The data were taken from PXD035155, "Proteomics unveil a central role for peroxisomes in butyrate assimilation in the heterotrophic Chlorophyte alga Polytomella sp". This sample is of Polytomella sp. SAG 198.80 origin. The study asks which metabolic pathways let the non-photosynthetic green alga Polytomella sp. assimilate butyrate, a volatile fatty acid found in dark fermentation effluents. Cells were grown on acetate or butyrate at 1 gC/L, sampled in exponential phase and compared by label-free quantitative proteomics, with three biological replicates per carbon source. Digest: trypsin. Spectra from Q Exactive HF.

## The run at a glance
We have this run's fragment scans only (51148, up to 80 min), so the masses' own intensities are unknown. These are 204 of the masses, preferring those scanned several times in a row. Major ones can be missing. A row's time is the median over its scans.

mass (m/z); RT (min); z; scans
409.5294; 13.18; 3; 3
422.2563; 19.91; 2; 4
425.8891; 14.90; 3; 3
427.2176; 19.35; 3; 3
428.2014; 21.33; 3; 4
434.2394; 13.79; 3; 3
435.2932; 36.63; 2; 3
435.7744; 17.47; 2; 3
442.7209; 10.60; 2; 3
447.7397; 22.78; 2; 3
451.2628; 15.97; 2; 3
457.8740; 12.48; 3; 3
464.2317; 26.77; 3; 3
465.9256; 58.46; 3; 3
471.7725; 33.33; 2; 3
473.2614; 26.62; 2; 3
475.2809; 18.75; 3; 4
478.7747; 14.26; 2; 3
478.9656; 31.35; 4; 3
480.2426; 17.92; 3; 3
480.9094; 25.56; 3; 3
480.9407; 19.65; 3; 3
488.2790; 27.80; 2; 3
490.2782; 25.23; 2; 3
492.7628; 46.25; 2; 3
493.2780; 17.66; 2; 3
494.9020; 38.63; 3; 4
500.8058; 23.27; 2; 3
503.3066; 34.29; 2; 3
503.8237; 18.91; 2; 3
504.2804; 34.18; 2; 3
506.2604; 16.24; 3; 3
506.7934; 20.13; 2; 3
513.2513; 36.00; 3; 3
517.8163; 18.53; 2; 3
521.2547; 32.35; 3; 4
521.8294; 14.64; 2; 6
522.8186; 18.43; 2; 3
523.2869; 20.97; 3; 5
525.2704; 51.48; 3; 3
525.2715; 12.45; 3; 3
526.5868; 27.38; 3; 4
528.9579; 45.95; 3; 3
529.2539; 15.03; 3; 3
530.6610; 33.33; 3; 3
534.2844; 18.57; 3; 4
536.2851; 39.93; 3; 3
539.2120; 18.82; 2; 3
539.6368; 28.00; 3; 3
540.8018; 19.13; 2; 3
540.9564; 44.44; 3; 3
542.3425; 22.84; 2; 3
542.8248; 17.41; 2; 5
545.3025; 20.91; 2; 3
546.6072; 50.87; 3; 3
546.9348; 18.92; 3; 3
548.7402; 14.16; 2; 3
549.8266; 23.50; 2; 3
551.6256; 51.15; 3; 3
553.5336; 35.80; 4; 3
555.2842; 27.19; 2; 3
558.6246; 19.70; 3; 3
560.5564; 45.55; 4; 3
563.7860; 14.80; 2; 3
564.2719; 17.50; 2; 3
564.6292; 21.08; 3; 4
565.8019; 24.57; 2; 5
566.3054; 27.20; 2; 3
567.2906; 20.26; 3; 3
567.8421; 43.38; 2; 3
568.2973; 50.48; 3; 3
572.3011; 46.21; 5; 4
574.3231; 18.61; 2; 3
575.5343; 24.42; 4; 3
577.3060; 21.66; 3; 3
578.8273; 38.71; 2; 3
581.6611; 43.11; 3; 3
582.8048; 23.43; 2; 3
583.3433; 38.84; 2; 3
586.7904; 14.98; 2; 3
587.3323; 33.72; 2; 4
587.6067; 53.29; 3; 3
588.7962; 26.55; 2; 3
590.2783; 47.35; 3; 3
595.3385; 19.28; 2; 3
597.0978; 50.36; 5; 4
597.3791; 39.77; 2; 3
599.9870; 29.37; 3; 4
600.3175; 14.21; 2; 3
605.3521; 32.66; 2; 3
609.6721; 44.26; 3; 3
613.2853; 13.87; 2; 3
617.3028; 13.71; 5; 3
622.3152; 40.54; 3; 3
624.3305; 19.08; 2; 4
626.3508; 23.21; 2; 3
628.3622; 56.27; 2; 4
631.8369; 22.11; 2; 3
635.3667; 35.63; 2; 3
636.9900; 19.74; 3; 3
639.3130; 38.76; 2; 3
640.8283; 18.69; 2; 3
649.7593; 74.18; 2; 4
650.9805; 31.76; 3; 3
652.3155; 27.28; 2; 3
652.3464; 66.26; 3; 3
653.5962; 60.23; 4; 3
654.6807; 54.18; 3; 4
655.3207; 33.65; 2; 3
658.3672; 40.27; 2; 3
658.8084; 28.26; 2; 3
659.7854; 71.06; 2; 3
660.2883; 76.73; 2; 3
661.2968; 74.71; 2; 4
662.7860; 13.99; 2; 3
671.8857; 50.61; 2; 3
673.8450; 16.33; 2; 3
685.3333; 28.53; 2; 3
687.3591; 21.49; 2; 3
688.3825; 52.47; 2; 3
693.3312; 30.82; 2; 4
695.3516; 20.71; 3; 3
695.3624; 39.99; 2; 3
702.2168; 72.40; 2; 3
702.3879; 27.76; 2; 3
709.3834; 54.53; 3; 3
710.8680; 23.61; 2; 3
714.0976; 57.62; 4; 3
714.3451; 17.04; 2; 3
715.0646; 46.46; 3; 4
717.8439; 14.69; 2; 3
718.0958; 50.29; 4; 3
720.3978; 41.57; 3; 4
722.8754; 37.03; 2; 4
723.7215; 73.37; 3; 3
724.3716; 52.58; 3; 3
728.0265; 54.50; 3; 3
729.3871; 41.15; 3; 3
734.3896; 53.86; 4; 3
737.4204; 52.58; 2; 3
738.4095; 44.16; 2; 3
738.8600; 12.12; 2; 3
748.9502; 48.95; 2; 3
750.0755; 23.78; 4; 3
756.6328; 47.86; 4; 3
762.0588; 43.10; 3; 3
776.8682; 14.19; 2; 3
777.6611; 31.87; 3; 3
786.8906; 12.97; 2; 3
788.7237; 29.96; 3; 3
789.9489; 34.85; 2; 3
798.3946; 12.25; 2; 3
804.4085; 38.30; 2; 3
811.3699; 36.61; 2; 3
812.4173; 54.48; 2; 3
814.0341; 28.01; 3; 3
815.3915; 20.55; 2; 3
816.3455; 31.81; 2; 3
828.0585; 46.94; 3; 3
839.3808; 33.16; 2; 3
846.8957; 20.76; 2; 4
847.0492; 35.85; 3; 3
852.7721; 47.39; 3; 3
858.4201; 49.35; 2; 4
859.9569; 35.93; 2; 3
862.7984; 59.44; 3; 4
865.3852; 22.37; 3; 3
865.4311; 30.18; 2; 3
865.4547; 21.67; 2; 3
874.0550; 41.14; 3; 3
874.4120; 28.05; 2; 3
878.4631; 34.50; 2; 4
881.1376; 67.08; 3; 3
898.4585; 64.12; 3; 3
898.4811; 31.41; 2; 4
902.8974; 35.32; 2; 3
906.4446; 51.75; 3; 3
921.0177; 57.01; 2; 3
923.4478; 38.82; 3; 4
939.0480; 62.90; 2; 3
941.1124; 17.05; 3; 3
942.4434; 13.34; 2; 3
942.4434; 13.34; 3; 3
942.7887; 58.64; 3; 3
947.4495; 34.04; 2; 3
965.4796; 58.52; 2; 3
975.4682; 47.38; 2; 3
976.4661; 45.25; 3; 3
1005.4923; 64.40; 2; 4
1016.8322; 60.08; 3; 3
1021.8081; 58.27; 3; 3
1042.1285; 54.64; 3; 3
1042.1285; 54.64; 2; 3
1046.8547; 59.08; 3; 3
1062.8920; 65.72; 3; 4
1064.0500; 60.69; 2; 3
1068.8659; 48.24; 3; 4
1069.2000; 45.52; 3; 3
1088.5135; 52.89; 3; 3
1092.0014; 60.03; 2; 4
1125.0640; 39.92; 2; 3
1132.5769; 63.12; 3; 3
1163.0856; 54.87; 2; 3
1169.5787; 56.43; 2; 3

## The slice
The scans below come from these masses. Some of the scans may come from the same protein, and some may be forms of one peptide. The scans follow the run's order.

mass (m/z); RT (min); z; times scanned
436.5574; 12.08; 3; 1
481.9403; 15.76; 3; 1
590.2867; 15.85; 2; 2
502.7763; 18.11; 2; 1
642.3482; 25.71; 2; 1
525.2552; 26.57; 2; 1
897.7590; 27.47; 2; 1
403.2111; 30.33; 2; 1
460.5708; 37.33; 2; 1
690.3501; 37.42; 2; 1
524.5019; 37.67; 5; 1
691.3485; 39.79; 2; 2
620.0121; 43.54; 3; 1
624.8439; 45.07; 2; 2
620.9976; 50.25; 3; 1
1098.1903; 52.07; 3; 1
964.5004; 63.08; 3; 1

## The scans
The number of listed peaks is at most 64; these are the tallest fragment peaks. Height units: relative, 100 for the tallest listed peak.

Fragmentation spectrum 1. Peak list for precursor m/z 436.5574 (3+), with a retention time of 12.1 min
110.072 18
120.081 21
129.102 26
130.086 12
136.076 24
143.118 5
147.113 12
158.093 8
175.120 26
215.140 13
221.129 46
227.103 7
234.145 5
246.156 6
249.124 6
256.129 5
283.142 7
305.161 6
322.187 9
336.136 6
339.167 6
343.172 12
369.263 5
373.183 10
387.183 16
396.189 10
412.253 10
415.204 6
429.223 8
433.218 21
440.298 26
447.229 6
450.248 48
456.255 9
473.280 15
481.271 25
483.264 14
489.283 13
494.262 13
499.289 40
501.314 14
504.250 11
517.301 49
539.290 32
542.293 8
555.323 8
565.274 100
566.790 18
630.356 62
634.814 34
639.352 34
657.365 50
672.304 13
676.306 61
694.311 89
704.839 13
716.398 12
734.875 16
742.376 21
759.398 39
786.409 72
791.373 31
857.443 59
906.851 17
Peptide: KTLSSPEDQFR (99%)
From: peptidylprolyl isomerase (PPAR00522_LOCUS7762, A0A7S0UYM0, Polytomella parva)
Fragment annotation: 175.120 y1 | 322.187 y2 | 450.248 y3 | 565.274 y4 | 283.142 y4^2 | 694.311 y5 | 791.373 y6 | 396.189 y6^2 | 517.301 b5 | 158.093 y1-NH3 | 305.161 y2-NH3 | 433.218 y3-NH3 | 676.306 y5-H2O | 387.183 y6-H2O^2 | 412.253 b4-H2O | 499.289 b5-H2O | 120.081 imm(F)

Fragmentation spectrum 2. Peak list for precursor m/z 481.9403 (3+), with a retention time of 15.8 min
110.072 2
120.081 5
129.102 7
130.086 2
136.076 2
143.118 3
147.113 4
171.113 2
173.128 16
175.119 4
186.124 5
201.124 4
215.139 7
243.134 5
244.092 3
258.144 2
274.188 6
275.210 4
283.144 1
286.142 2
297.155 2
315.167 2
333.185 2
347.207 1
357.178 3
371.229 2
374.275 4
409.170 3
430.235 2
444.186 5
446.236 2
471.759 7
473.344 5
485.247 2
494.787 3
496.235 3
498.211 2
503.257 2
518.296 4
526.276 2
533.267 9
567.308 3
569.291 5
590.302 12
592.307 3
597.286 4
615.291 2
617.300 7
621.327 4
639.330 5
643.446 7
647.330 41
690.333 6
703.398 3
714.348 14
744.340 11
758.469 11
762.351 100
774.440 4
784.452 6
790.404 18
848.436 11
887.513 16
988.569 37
Peptide: LENVTEDGLVVKK (99%)
From: peptidylprolyl isomerase (PPAR00522_LOCUS7762, A0A7S0UYM0, Polytomella parva)
Fragment annotation: 147.113 y1 | 275.210 y2 | 374.275 y3 | 473.344 y4 | 643.446 y6 | 758.469 y7 | 887.513 y8 | 988.569 y9 | 494.787 y9^2 | 243.134 b2 | 357.178 b3 | 129.102 y1-H2O | 130.086 y1-NH3 | 371.229 y7-NH3^2 | 215.139 a2 | 286.142 int. DGL | 297.155 int. NVT-H2O | 315.167 int. NVT

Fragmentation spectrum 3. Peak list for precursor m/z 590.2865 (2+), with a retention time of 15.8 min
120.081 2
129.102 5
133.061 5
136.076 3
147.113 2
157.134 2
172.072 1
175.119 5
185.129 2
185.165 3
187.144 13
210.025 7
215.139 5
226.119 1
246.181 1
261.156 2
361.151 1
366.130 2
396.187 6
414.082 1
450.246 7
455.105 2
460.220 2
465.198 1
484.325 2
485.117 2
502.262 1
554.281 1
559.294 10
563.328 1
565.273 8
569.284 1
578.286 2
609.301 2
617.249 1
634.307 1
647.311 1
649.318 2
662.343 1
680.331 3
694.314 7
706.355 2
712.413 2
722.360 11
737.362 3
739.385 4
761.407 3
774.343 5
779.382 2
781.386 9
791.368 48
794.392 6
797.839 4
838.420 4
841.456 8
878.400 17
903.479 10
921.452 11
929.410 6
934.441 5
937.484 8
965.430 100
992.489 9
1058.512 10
Compared with scan 1, this peptide measures about 128.09 Da lighter. Shared peaks include scan 1's y1, y3, y4, y5, y6 and y6^2.
Peptide: TLSSPEDQFR (99%)
From: peptidylprolyl isomerase (PPAR00522_LOCUS7762, A0A7S0UYM0, Polytomella parva)
Fragment annotation: 175.119 y1 | 450.246 y3 | 565.273 y4 | 694.314 y5 | 791.368 y6 | 396.187 y6^2 | 878.400 y7 | 965.430 y8 | 215.139 b2 | 774.343 y6-NH3 | 187.144 a2 | 120.081 imm(F)

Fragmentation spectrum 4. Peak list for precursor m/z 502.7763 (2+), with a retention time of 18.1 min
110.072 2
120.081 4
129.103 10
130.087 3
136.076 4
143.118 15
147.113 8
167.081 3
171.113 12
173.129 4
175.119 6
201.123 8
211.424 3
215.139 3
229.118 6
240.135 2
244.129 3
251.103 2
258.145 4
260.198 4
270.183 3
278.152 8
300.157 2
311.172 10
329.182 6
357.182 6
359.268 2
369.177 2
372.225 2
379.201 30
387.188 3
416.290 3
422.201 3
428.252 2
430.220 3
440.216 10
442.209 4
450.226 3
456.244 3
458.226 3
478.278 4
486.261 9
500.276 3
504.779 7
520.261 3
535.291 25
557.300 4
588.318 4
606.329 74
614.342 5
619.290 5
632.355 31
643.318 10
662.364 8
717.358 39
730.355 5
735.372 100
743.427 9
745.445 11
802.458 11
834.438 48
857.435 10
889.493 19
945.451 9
Peptide: GLVEAGVTMK (99%)
From: peptidylprolyl isomerase (PPAR00522_LOCUS7762, A0A7S0UYM0, Polytomella parva)
Fragment annotation: 147.113 y1 | 278.152 y2 | 379.201 y3 | 535.291 y5 | 606.329 y6 | 735.372 y7 | 834.438 y8 | 171.113 b2 | 270.183 b3 | 129.103 y1-H2O | 130.087 y1-NH3 | 588.318 y6-H2O | 717.358 y7-H2O | 143.118 a2 | 173.129 int. VT-CO | 201.123 int. VT | 229.118 int. VE | 240.135 int. GVT-H2O | 258.145 int. GVT | 300.157 int. VEA | 329.182 int. AGVT

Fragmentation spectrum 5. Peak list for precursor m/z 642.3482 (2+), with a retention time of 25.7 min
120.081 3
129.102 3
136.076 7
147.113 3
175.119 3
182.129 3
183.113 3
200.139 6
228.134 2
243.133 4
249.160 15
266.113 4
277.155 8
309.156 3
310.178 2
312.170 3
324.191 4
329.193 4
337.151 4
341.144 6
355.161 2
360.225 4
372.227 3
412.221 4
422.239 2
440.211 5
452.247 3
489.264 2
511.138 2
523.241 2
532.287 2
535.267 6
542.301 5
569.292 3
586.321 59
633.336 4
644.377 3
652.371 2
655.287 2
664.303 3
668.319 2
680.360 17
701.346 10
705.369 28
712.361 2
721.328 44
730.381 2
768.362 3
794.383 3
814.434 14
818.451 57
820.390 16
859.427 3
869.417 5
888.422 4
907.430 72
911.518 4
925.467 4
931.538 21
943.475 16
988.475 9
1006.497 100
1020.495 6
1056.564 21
Peptide: QVLELDPENVK (99%)
From: peptidylprolyl isomerase (PPAR00522_LOCUS7762, A0A7S0UYM0, Polytomella parva)
Fragment annotation: 147.113 y1 | 360.225 y3 | 489.264 y4 | 586.321 y5 | 701.346 y6 | 814.434 y7 | 943.475 y8 | 1056.564 y9 | 228.134 b2 | 129.102 y1-H2O | 569.292 y5-NH3 | 925.467 y8-H2O | 324.191 b3-NH3 | 452.247 b4-H2O | 680.360 b6-H2O | 1020.495 b9-H2O | 200.139 a2 | 633.336 p-H2O^2 | 341.144 int. PEN

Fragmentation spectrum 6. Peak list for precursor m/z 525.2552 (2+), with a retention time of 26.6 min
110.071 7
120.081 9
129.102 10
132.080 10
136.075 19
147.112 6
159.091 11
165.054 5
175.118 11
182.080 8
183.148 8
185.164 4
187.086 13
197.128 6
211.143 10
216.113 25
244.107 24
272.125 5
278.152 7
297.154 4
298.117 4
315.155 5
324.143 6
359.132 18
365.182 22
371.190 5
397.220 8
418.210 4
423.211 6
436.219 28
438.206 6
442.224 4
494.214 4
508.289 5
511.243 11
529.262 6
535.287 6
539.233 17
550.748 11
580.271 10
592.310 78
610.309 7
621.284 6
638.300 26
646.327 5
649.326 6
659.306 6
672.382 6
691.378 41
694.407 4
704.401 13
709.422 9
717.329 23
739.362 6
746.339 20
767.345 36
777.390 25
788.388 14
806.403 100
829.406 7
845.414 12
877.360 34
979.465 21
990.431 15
Peptide: GWDVGVASMK (99%)
From: peptidylprolyl isomerase (PPAR00522_LOCUS7762, A0A7S0UYM0, Polytomella parva)
Fragment annotation: 147.112 y1 | 278.152 y2 | 365.182 y3 | 436.219 y4 | 535.287 y5 | 592.310 y6 | 691.378 y7 | 806.403 y8 | 244.107 b2 | 359.132 b3 | 129.102 y1-H2O | 418.210 y4-H2O | 788.388 y8-H2O | 216.113 a2 | 272.125 int. DVG | 371.190 int. DVGV | 159.091 imm(W)

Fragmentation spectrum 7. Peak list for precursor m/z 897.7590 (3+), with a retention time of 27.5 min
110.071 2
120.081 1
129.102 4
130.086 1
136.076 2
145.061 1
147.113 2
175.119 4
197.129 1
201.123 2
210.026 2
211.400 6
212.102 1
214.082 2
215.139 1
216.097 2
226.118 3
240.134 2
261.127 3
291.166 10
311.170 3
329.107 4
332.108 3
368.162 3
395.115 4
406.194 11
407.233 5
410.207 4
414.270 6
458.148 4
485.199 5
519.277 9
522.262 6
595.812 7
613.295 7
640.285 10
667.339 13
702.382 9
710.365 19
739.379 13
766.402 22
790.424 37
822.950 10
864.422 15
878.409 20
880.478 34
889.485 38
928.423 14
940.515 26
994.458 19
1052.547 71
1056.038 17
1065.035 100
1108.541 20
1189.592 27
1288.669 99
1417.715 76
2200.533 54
Peptide: GSSDESPQSGDKVEVHYVGTLLDGSK (99%)
From: peptidylprolyl isomerase (PPAR00522_LOCUS7762, A0A7S0UYM0, Polytomella parva)
Fragment annotation: 147.113 y1 | 291.166 y3 | 406.194 y4 | 519.277 y5 | 790.424 y8 | 889.485 y9 | 1052.547 y10 | 1189.592 y11 | 1288.669 y12 | 1417.715 y13 | 822.950 y15^2 | 880.478 y16^2 | 1065.035 y20^2 | 1108.541 y21^2 | 145.061 b2 | 129.102 y1-H2O | 130.086 y1-NH3 | 1056.038 y20-H2O^2 | 214.082 b3-H2O | 329.107 b4-H2O | 458.148 b5-H2O | 197.129 int. TL-H2O | 215.139 int. TL | 216.097 int. QS | 226.118 int. PQ | 332.108 int. SDE | 485.199 int. PQSGD | 613.295 int. PQSGDK | 110.071 imm(H) | 136.076 imm(Y)

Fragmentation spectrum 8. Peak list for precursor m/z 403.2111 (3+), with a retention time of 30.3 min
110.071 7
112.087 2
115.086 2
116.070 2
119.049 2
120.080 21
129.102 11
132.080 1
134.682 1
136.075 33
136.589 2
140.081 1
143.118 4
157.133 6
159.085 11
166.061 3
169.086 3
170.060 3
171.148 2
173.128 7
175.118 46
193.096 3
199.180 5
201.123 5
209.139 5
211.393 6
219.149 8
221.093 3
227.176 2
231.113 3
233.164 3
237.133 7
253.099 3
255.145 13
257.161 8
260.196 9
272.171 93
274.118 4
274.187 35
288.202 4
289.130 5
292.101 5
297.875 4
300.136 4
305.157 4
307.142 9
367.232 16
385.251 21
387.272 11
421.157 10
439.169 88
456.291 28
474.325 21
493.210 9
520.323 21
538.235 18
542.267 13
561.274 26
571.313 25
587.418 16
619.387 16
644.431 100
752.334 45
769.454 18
Peptide: DWHVVDAIPR (99%)
From: AMP-dependent synthetase/ligase domain-containing protein (PPAR00522_LOCUS19134, A0A7S0YMV6, Polytomella parva)
Fragment annotation: 175.118 y1 | 272.171 y2 | 136.589 y2^2 | 385.251 y3 | 456.291 y4 | 571.313 y5 | 769.454 y7 | 439.169 b3 | 538.235 b4 | 752.334 b6 | 255.145 y2-NH3 | 421.157 b3-H2O | 274.118 a2 | 209.139 int. HV-CO | 237.133 int. HV | 110.071 imm(H) | 112.087 imm(R-NH3)

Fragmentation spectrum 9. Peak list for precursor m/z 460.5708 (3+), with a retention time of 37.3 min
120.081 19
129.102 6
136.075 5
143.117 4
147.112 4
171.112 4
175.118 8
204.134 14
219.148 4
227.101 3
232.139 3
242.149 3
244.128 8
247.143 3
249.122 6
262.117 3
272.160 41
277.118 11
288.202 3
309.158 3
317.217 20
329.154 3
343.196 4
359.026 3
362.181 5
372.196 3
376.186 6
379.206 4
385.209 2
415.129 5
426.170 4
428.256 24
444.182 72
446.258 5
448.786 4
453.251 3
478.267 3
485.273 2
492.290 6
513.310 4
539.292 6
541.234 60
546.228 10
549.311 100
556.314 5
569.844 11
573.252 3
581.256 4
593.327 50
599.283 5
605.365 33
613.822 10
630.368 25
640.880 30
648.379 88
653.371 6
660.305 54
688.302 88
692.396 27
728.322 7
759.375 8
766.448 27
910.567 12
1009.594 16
Peptide: DRGDPFVFELGK (99%)
From: peptidylprolyl isomerase (PPAR00522_LOCUS7762, A0A7S0UYM0, Polytomella parva)
Fragment annotation: 147.112 y1 | 204.134 y2 | 317.217 y3 | 446.258 y4 | 593.327 y5 | 692.396 y6 | 329.154 b3 | 444.182 b4 | 541.234 b5 | 688.302 b6 | 129.102 y1-H2O | 426.170 b4-H2O | 262.117 b5-H2O^2 | 660.305 a6 | 376.186 int. VFE | 120.081 imm(F)

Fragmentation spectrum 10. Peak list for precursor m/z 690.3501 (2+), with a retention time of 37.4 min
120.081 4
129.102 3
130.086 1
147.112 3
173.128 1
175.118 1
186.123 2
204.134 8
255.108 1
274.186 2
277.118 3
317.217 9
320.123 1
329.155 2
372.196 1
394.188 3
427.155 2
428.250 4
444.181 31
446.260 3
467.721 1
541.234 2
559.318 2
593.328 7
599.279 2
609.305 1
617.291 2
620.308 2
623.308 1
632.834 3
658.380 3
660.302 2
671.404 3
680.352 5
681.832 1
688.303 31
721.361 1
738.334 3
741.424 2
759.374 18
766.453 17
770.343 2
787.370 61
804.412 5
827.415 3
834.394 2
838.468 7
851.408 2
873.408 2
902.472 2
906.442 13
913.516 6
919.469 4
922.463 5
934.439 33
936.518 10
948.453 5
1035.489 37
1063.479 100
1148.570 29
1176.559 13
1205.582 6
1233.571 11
Same neutral mass as scan 9, at another charge and at about the same time. Shared peaks include that scan's b4, b5, b6, y1, y2, y3, y4 and y5.
Peptide: DRGDPFVFELGK (99%)
From: peptidylprolyl isomerase (PPAR00522_LOCUS7762, A0A7S0UYM0, Polytomella parva)
Fragment annotation: 147.112 y1 | 204.134 y2 | 317.217 y3 | 446.260 y4 | 593.328 y5 | 936.518 y8 | 632.834 y11^2 | 329.155 b3 | 444.181 b4 | 541.234 b5 | 688.303 b6 | 787.370 b7 | 394.188 b7^2 | 934.439 b8 | 467.721 b8^2 | 1063.479 b9 | 1176.559 b10 | 1233.571 b11 | 617.291 b11^2 | 129.102 y1-H2O | 130.086 y1-NH3 | 186.123 y2-H2O | 428.250 y4-H2O | 255.108 b2-NH3 | 427.155 b4-NH3 | 770.343 b7-NH3 | 660.302 a6 | 759.374 a7 | 906.442 a8 | 1035.489 a9 | 1148.570 a10 | 1205.582 a11 | 681.832 p-NH3^2 | 277.118 int. FE | 620.308 int. PFVFE | 120.081 imm(F)

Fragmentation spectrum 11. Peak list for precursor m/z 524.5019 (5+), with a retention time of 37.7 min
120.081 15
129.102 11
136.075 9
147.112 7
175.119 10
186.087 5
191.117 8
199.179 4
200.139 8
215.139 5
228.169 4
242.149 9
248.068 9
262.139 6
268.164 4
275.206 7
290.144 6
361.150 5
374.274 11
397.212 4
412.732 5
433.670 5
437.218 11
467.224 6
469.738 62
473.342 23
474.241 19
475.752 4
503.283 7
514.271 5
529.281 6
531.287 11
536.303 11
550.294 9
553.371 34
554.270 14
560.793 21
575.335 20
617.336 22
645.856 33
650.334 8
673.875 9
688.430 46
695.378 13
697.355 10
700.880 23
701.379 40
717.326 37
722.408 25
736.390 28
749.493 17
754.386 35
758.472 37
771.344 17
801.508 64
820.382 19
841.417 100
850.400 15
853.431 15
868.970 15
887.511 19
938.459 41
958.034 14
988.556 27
Against scan 2, this peptide measures about 1174.67 Da heavier. Shared peaks include scan 2's y1, y2, y3, y4, y7, y8 and y9.
Peptide: IQATLLEIHRLENVTEDGLVVKK (90%)
From: peptidylprolyl isomerase (PPAR00522_LOCUS7762, A0A7S0UYM0, Polytomella parva)
Fragment annotation: 147.112 y1 | 275.206 y2 | 374.274 y3 | 473.342 y4 | 758.472 y7 | 887.511 y8 | 988.556 y9 | 722.408 y13^2 | 868.970 y15^2 | 242.149 b2 | 129.102 y1-H2O | 397.212 b4-NH3 | 700.880 b12-NH3^2

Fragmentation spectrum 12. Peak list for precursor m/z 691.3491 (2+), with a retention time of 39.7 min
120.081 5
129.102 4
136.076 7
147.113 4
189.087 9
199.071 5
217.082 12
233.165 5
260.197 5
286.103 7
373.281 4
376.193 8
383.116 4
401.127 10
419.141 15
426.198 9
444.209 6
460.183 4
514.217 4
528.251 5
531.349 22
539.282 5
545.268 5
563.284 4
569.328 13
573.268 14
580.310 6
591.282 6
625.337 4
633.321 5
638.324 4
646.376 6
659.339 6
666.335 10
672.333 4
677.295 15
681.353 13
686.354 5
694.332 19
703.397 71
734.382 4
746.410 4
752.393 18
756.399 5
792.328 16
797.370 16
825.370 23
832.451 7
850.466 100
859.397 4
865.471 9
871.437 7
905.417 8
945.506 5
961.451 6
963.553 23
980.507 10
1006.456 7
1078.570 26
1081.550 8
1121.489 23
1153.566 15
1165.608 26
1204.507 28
Peptide: DTSDLFGDGTLIK (99%)
From: peptidylprolyl isomerase (PPAR00522_LOCUS7762, A0A7S0UYM0, Polytomella parva)
Fragment annotation: 147.113 y1 | 260.197 y2 | 373.281 y3 | 531.349 y5 | 646.376 y6 | 703.397 y7 | 850.466 y8 | 963.553 y9 | 1078.570 y10 | 1165.608 y11 | 217.082 b2 | 419.141 b4 | 129.102 y1-H2O | 832.451 y8-H2O | 199.071 b2-H2O | 286.103 b3-H2O | 401.127 b4-H2O | 514.217 b5-H2O | 189.087 a2 | 120.081 imm(F)

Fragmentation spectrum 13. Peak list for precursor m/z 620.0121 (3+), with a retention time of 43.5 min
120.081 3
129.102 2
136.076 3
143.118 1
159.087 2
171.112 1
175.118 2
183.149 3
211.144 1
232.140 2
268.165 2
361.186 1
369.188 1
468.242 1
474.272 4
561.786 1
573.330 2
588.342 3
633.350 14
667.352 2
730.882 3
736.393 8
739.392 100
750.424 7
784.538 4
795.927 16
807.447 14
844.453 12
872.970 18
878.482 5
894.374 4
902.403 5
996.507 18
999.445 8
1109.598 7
Peptide: LGPLPDRLPYYVIEGR (99%)
From: AMP-dependent synthetase/ligase domain-containing protein (PPAR00522_LOCUS19134, A0A7S0YMV6, Polytomella parva)
Fragment annotation: 175.118 y1 | 232.140 y2 | 361.186 y3 | 474.272 y4 | 573.330 y5 | 736.393 y6 | 996.507 y8 | 1109.598 y9 | 633.350 y10^2 | 739.392 y12^2 | 795.927 y13^2 | 844.453 y14^2 | 872.970 y15^2 | 171.112 b2 | 268.165 b3 | 730.882 y12-NH3^2 | 143.118 a2 | 183.149 int. PL-CO | 211.144 int. PL | 369.188 int. PDR | 136.076 imm(Y)

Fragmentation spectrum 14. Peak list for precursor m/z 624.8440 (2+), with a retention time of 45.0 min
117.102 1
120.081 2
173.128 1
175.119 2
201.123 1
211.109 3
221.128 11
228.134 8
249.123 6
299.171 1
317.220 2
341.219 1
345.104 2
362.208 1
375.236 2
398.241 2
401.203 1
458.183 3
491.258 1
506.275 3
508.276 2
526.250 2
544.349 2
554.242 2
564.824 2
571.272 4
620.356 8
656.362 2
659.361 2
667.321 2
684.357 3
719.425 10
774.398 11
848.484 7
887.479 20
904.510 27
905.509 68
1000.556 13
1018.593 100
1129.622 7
Peptide: TFLLDDNLLGK (99%)
From: peptidylprolyl isomerase (PPAR00522_LOCUS7762, A0A7S0UYM0, Polytomella parva)
Fragment annotation: 317.220 y3 | 544.349 y5 | 659.361 y6 | 774.398 y7 | 887.479 y8 | 1000.556 y9 | 249.123 b2 | 362.208 b3 | 1129.622 y10-H2O | 221.128 a2 | 341.219 int. NLL | 345.104 int. DDN | 398.241 int. NLLG | 120.081 imm(F)

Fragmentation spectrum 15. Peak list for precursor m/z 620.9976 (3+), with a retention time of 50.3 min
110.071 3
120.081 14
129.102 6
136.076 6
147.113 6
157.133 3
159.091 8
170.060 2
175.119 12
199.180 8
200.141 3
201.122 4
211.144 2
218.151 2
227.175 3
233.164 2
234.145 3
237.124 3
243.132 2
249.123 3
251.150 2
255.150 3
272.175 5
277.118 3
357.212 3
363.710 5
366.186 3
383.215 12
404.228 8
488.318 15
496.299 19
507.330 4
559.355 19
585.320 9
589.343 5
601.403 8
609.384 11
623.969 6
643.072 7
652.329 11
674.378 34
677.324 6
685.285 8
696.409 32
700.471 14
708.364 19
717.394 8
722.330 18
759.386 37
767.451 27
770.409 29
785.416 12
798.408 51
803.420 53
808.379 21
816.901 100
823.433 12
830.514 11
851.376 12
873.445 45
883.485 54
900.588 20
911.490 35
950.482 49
Peptide: SRPELSQLFEDASLLR (90%)
From: FAT domain-containing protein (PPAR00522_LOCUS15925, A0A7S0YJ77, Polytomella parva)
Fragment annotation: 175.119 y1 | 488.318 y4 | 559.355 y5 | 674.378 y6 | 803.420 y7 | 950.482 y8 | 798.408 b7 | 911.490 b8 | 785.416 y7-H2O | 652.329 b6-H2O | 722.330 b13-NH3^2 | 770.409 a7 | 120.081 imm(F)

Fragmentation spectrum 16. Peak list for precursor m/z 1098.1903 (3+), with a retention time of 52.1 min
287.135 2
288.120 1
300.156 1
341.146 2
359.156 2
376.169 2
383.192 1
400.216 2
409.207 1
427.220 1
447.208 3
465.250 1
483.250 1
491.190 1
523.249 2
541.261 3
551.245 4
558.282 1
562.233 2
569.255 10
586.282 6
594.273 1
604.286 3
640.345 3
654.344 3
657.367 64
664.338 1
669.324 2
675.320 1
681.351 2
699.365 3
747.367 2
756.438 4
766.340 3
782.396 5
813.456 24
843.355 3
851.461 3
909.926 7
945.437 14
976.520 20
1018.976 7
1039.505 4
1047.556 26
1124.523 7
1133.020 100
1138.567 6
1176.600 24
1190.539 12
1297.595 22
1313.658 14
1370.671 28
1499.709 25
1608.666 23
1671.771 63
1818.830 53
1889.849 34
Peptide: IGETANITLDPMFAFGDEGHEAYGVPGGASIR (99%)
From: peptidylprolyl isomerase (PPAR00522_LOCUS7762, A0A7S0UYM0, Polytomella parva)
Fragment annotation: 657.367 y7 | 756.438 y8 | 813.456 y9 | 976.520 y10 | 1047.556 y11 | 1176.600 y12 | 1313.658 y13 | 1370.671 y14 | 1499.709 y15 | 1671.771 y17 | 1818.830 y18 | 909.926 y18^2 | 945.437 y19^2 | 1018.976 y20^2 | 1133.020 y22^2 | 1190.539 y23^2 | 1297.595 y25^2 | 300.156 b3 | 586.282 b6 | 699.365 b7 | 640.345 y7-NH3 | 383.192 b4-H2O | 569.255 b6-NH3 | 681.351 b7-H2O | 782.396 b8-H2O | 287.135 int. TAN | 288.120 int. GET | 359.156 int. GETA | 376.169 int. PMF | 400.216 int. TANI | 427.220 int. TLDP | 447.208 int. PMFA | 594.273 int. PMFAF

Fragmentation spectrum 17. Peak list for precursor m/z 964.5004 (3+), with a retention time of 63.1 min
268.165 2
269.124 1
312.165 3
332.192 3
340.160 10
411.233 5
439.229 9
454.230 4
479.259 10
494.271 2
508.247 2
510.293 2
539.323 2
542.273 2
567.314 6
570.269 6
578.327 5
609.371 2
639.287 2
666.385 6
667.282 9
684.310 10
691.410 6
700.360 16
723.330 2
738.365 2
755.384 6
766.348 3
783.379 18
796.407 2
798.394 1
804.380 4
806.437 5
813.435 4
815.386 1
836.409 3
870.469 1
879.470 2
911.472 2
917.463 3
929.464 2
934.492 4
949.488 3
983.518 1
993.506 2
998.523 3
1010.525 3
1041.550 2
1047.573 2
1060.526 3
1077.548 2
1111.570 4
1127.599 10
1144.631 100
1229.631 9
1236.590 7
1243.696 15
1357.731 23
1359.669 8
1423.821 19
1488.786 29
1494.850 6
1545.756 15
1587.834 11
Peptide: APEIVVPGGYAGPLTYEVQLLDFENAK at M+1 (90%)
From: peptidylprolyl isomerase (PPAR00522_LOCUS7762, A0A7S0UYM0, Polytomella parva)
Fragment annotation: 332.192 y3 | 723.330 y6 | 836.409 y7 | 949.488 y8 | 1077.548 y9 | 510.293 b5 | 609.371 b6 | 983.518 b10 | 1111.570 b12 | 1060.526 y9-NH3

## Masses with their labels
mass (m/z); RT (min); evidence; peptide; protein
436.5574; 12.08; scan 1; KTLSSPEDQFR; peptidylprolyl isomerase (A0A7S0UYM0)
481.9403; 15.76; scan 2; LENVTEDGLVVKK; peptidylprolyl isomerase (A0A7S0UYM0)
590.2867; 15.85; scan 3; TLSSPEDQFR; peptidylprolyl isomerase (A0A7S0UYM0)
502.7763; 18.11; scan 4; GLVEAGVTMK; peptidylprolyl isomerase (A0A7S0UYM0)
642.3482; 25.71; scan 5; QVLELDPENVK; peptidylprolyl isomerase (A0A7S0UYM0)
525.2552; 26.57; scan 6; GWDVGVASMK; peptidylprolyl isomerase (A0A7S0UYM0)
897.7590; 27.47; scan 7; GSSDESPQSGDKVEVHYVGTLLDGSK; peptidylprolyl isomerase (A0A7S0UYM0)
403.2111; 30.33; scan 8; DWHVVDAIPR; AMP-dependent synthetase/ligase domain-containing protein (A0A7S0YMV6)
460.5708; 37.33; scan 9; DRGDPFVFELGK; peptidylprolyl isomerase (A0A7S0UYM0)
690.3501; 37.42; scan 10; DRGDPFVFELGK; peptidylprolyl isomerase (A0A7S0UYM0)
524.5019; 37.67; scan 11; IQATLLEIHRLENVTEDGLVVKK; peptidylprolyl isomerase (A0A7S0UYM0)
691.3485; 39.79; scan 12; DTSDLFGDGTLIK; peptidylprolyl isomerase (A0A7S0UYM0)
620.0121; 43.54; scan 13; LGPLPDRLPYYVIEGR; AMP-dependent synthetase/ligase domain-containing protein (A0A7S0YMV6)
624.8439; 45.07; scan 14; TFLLDDNLLGK; peptidylprolyl isomerase (A0A7S0UYM0)
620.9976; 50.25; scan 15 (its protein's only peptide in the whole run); SRPELSQLFEDASLLR; FAT domain-containing protein (A0A7S0YJ77) (rests on one peptide)
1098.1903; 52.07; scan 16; IGETANITLDPMFAFGDEGHEAYGVPGGASIR; peptidylprolyl isomerase (A0A7S0UYM0)
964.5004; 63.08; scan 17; APEIVVPGGYAGPLTYEVQLLDFENAK at M+1; peptidylprolyl isomerase (A0A7S0UYM0)

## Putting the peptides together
- Scans 1, 2, 3, 4, 5, 6, 7, 9, 10, 11, 12, 14, 16 and 17: 13 peptides of peptidylprolyl isomerase (PPAR00522_LOCUS7762, A0A7S0UYM0, Polytomella parva). These scans cover residues 52-77, 83-94, 100-109, 150-162, 208-293, 369-395 and 483-493 of its 555 residues.
- Scans 8 and 13: 2 peptides of AMP-dependent synthetase/ligase domain-containing protein (PPAR00522_LOCUS19134, A0A7S0YMV6, Polytomella parva). These scans cover residues 179-194 and 276-285 of its 309 residues.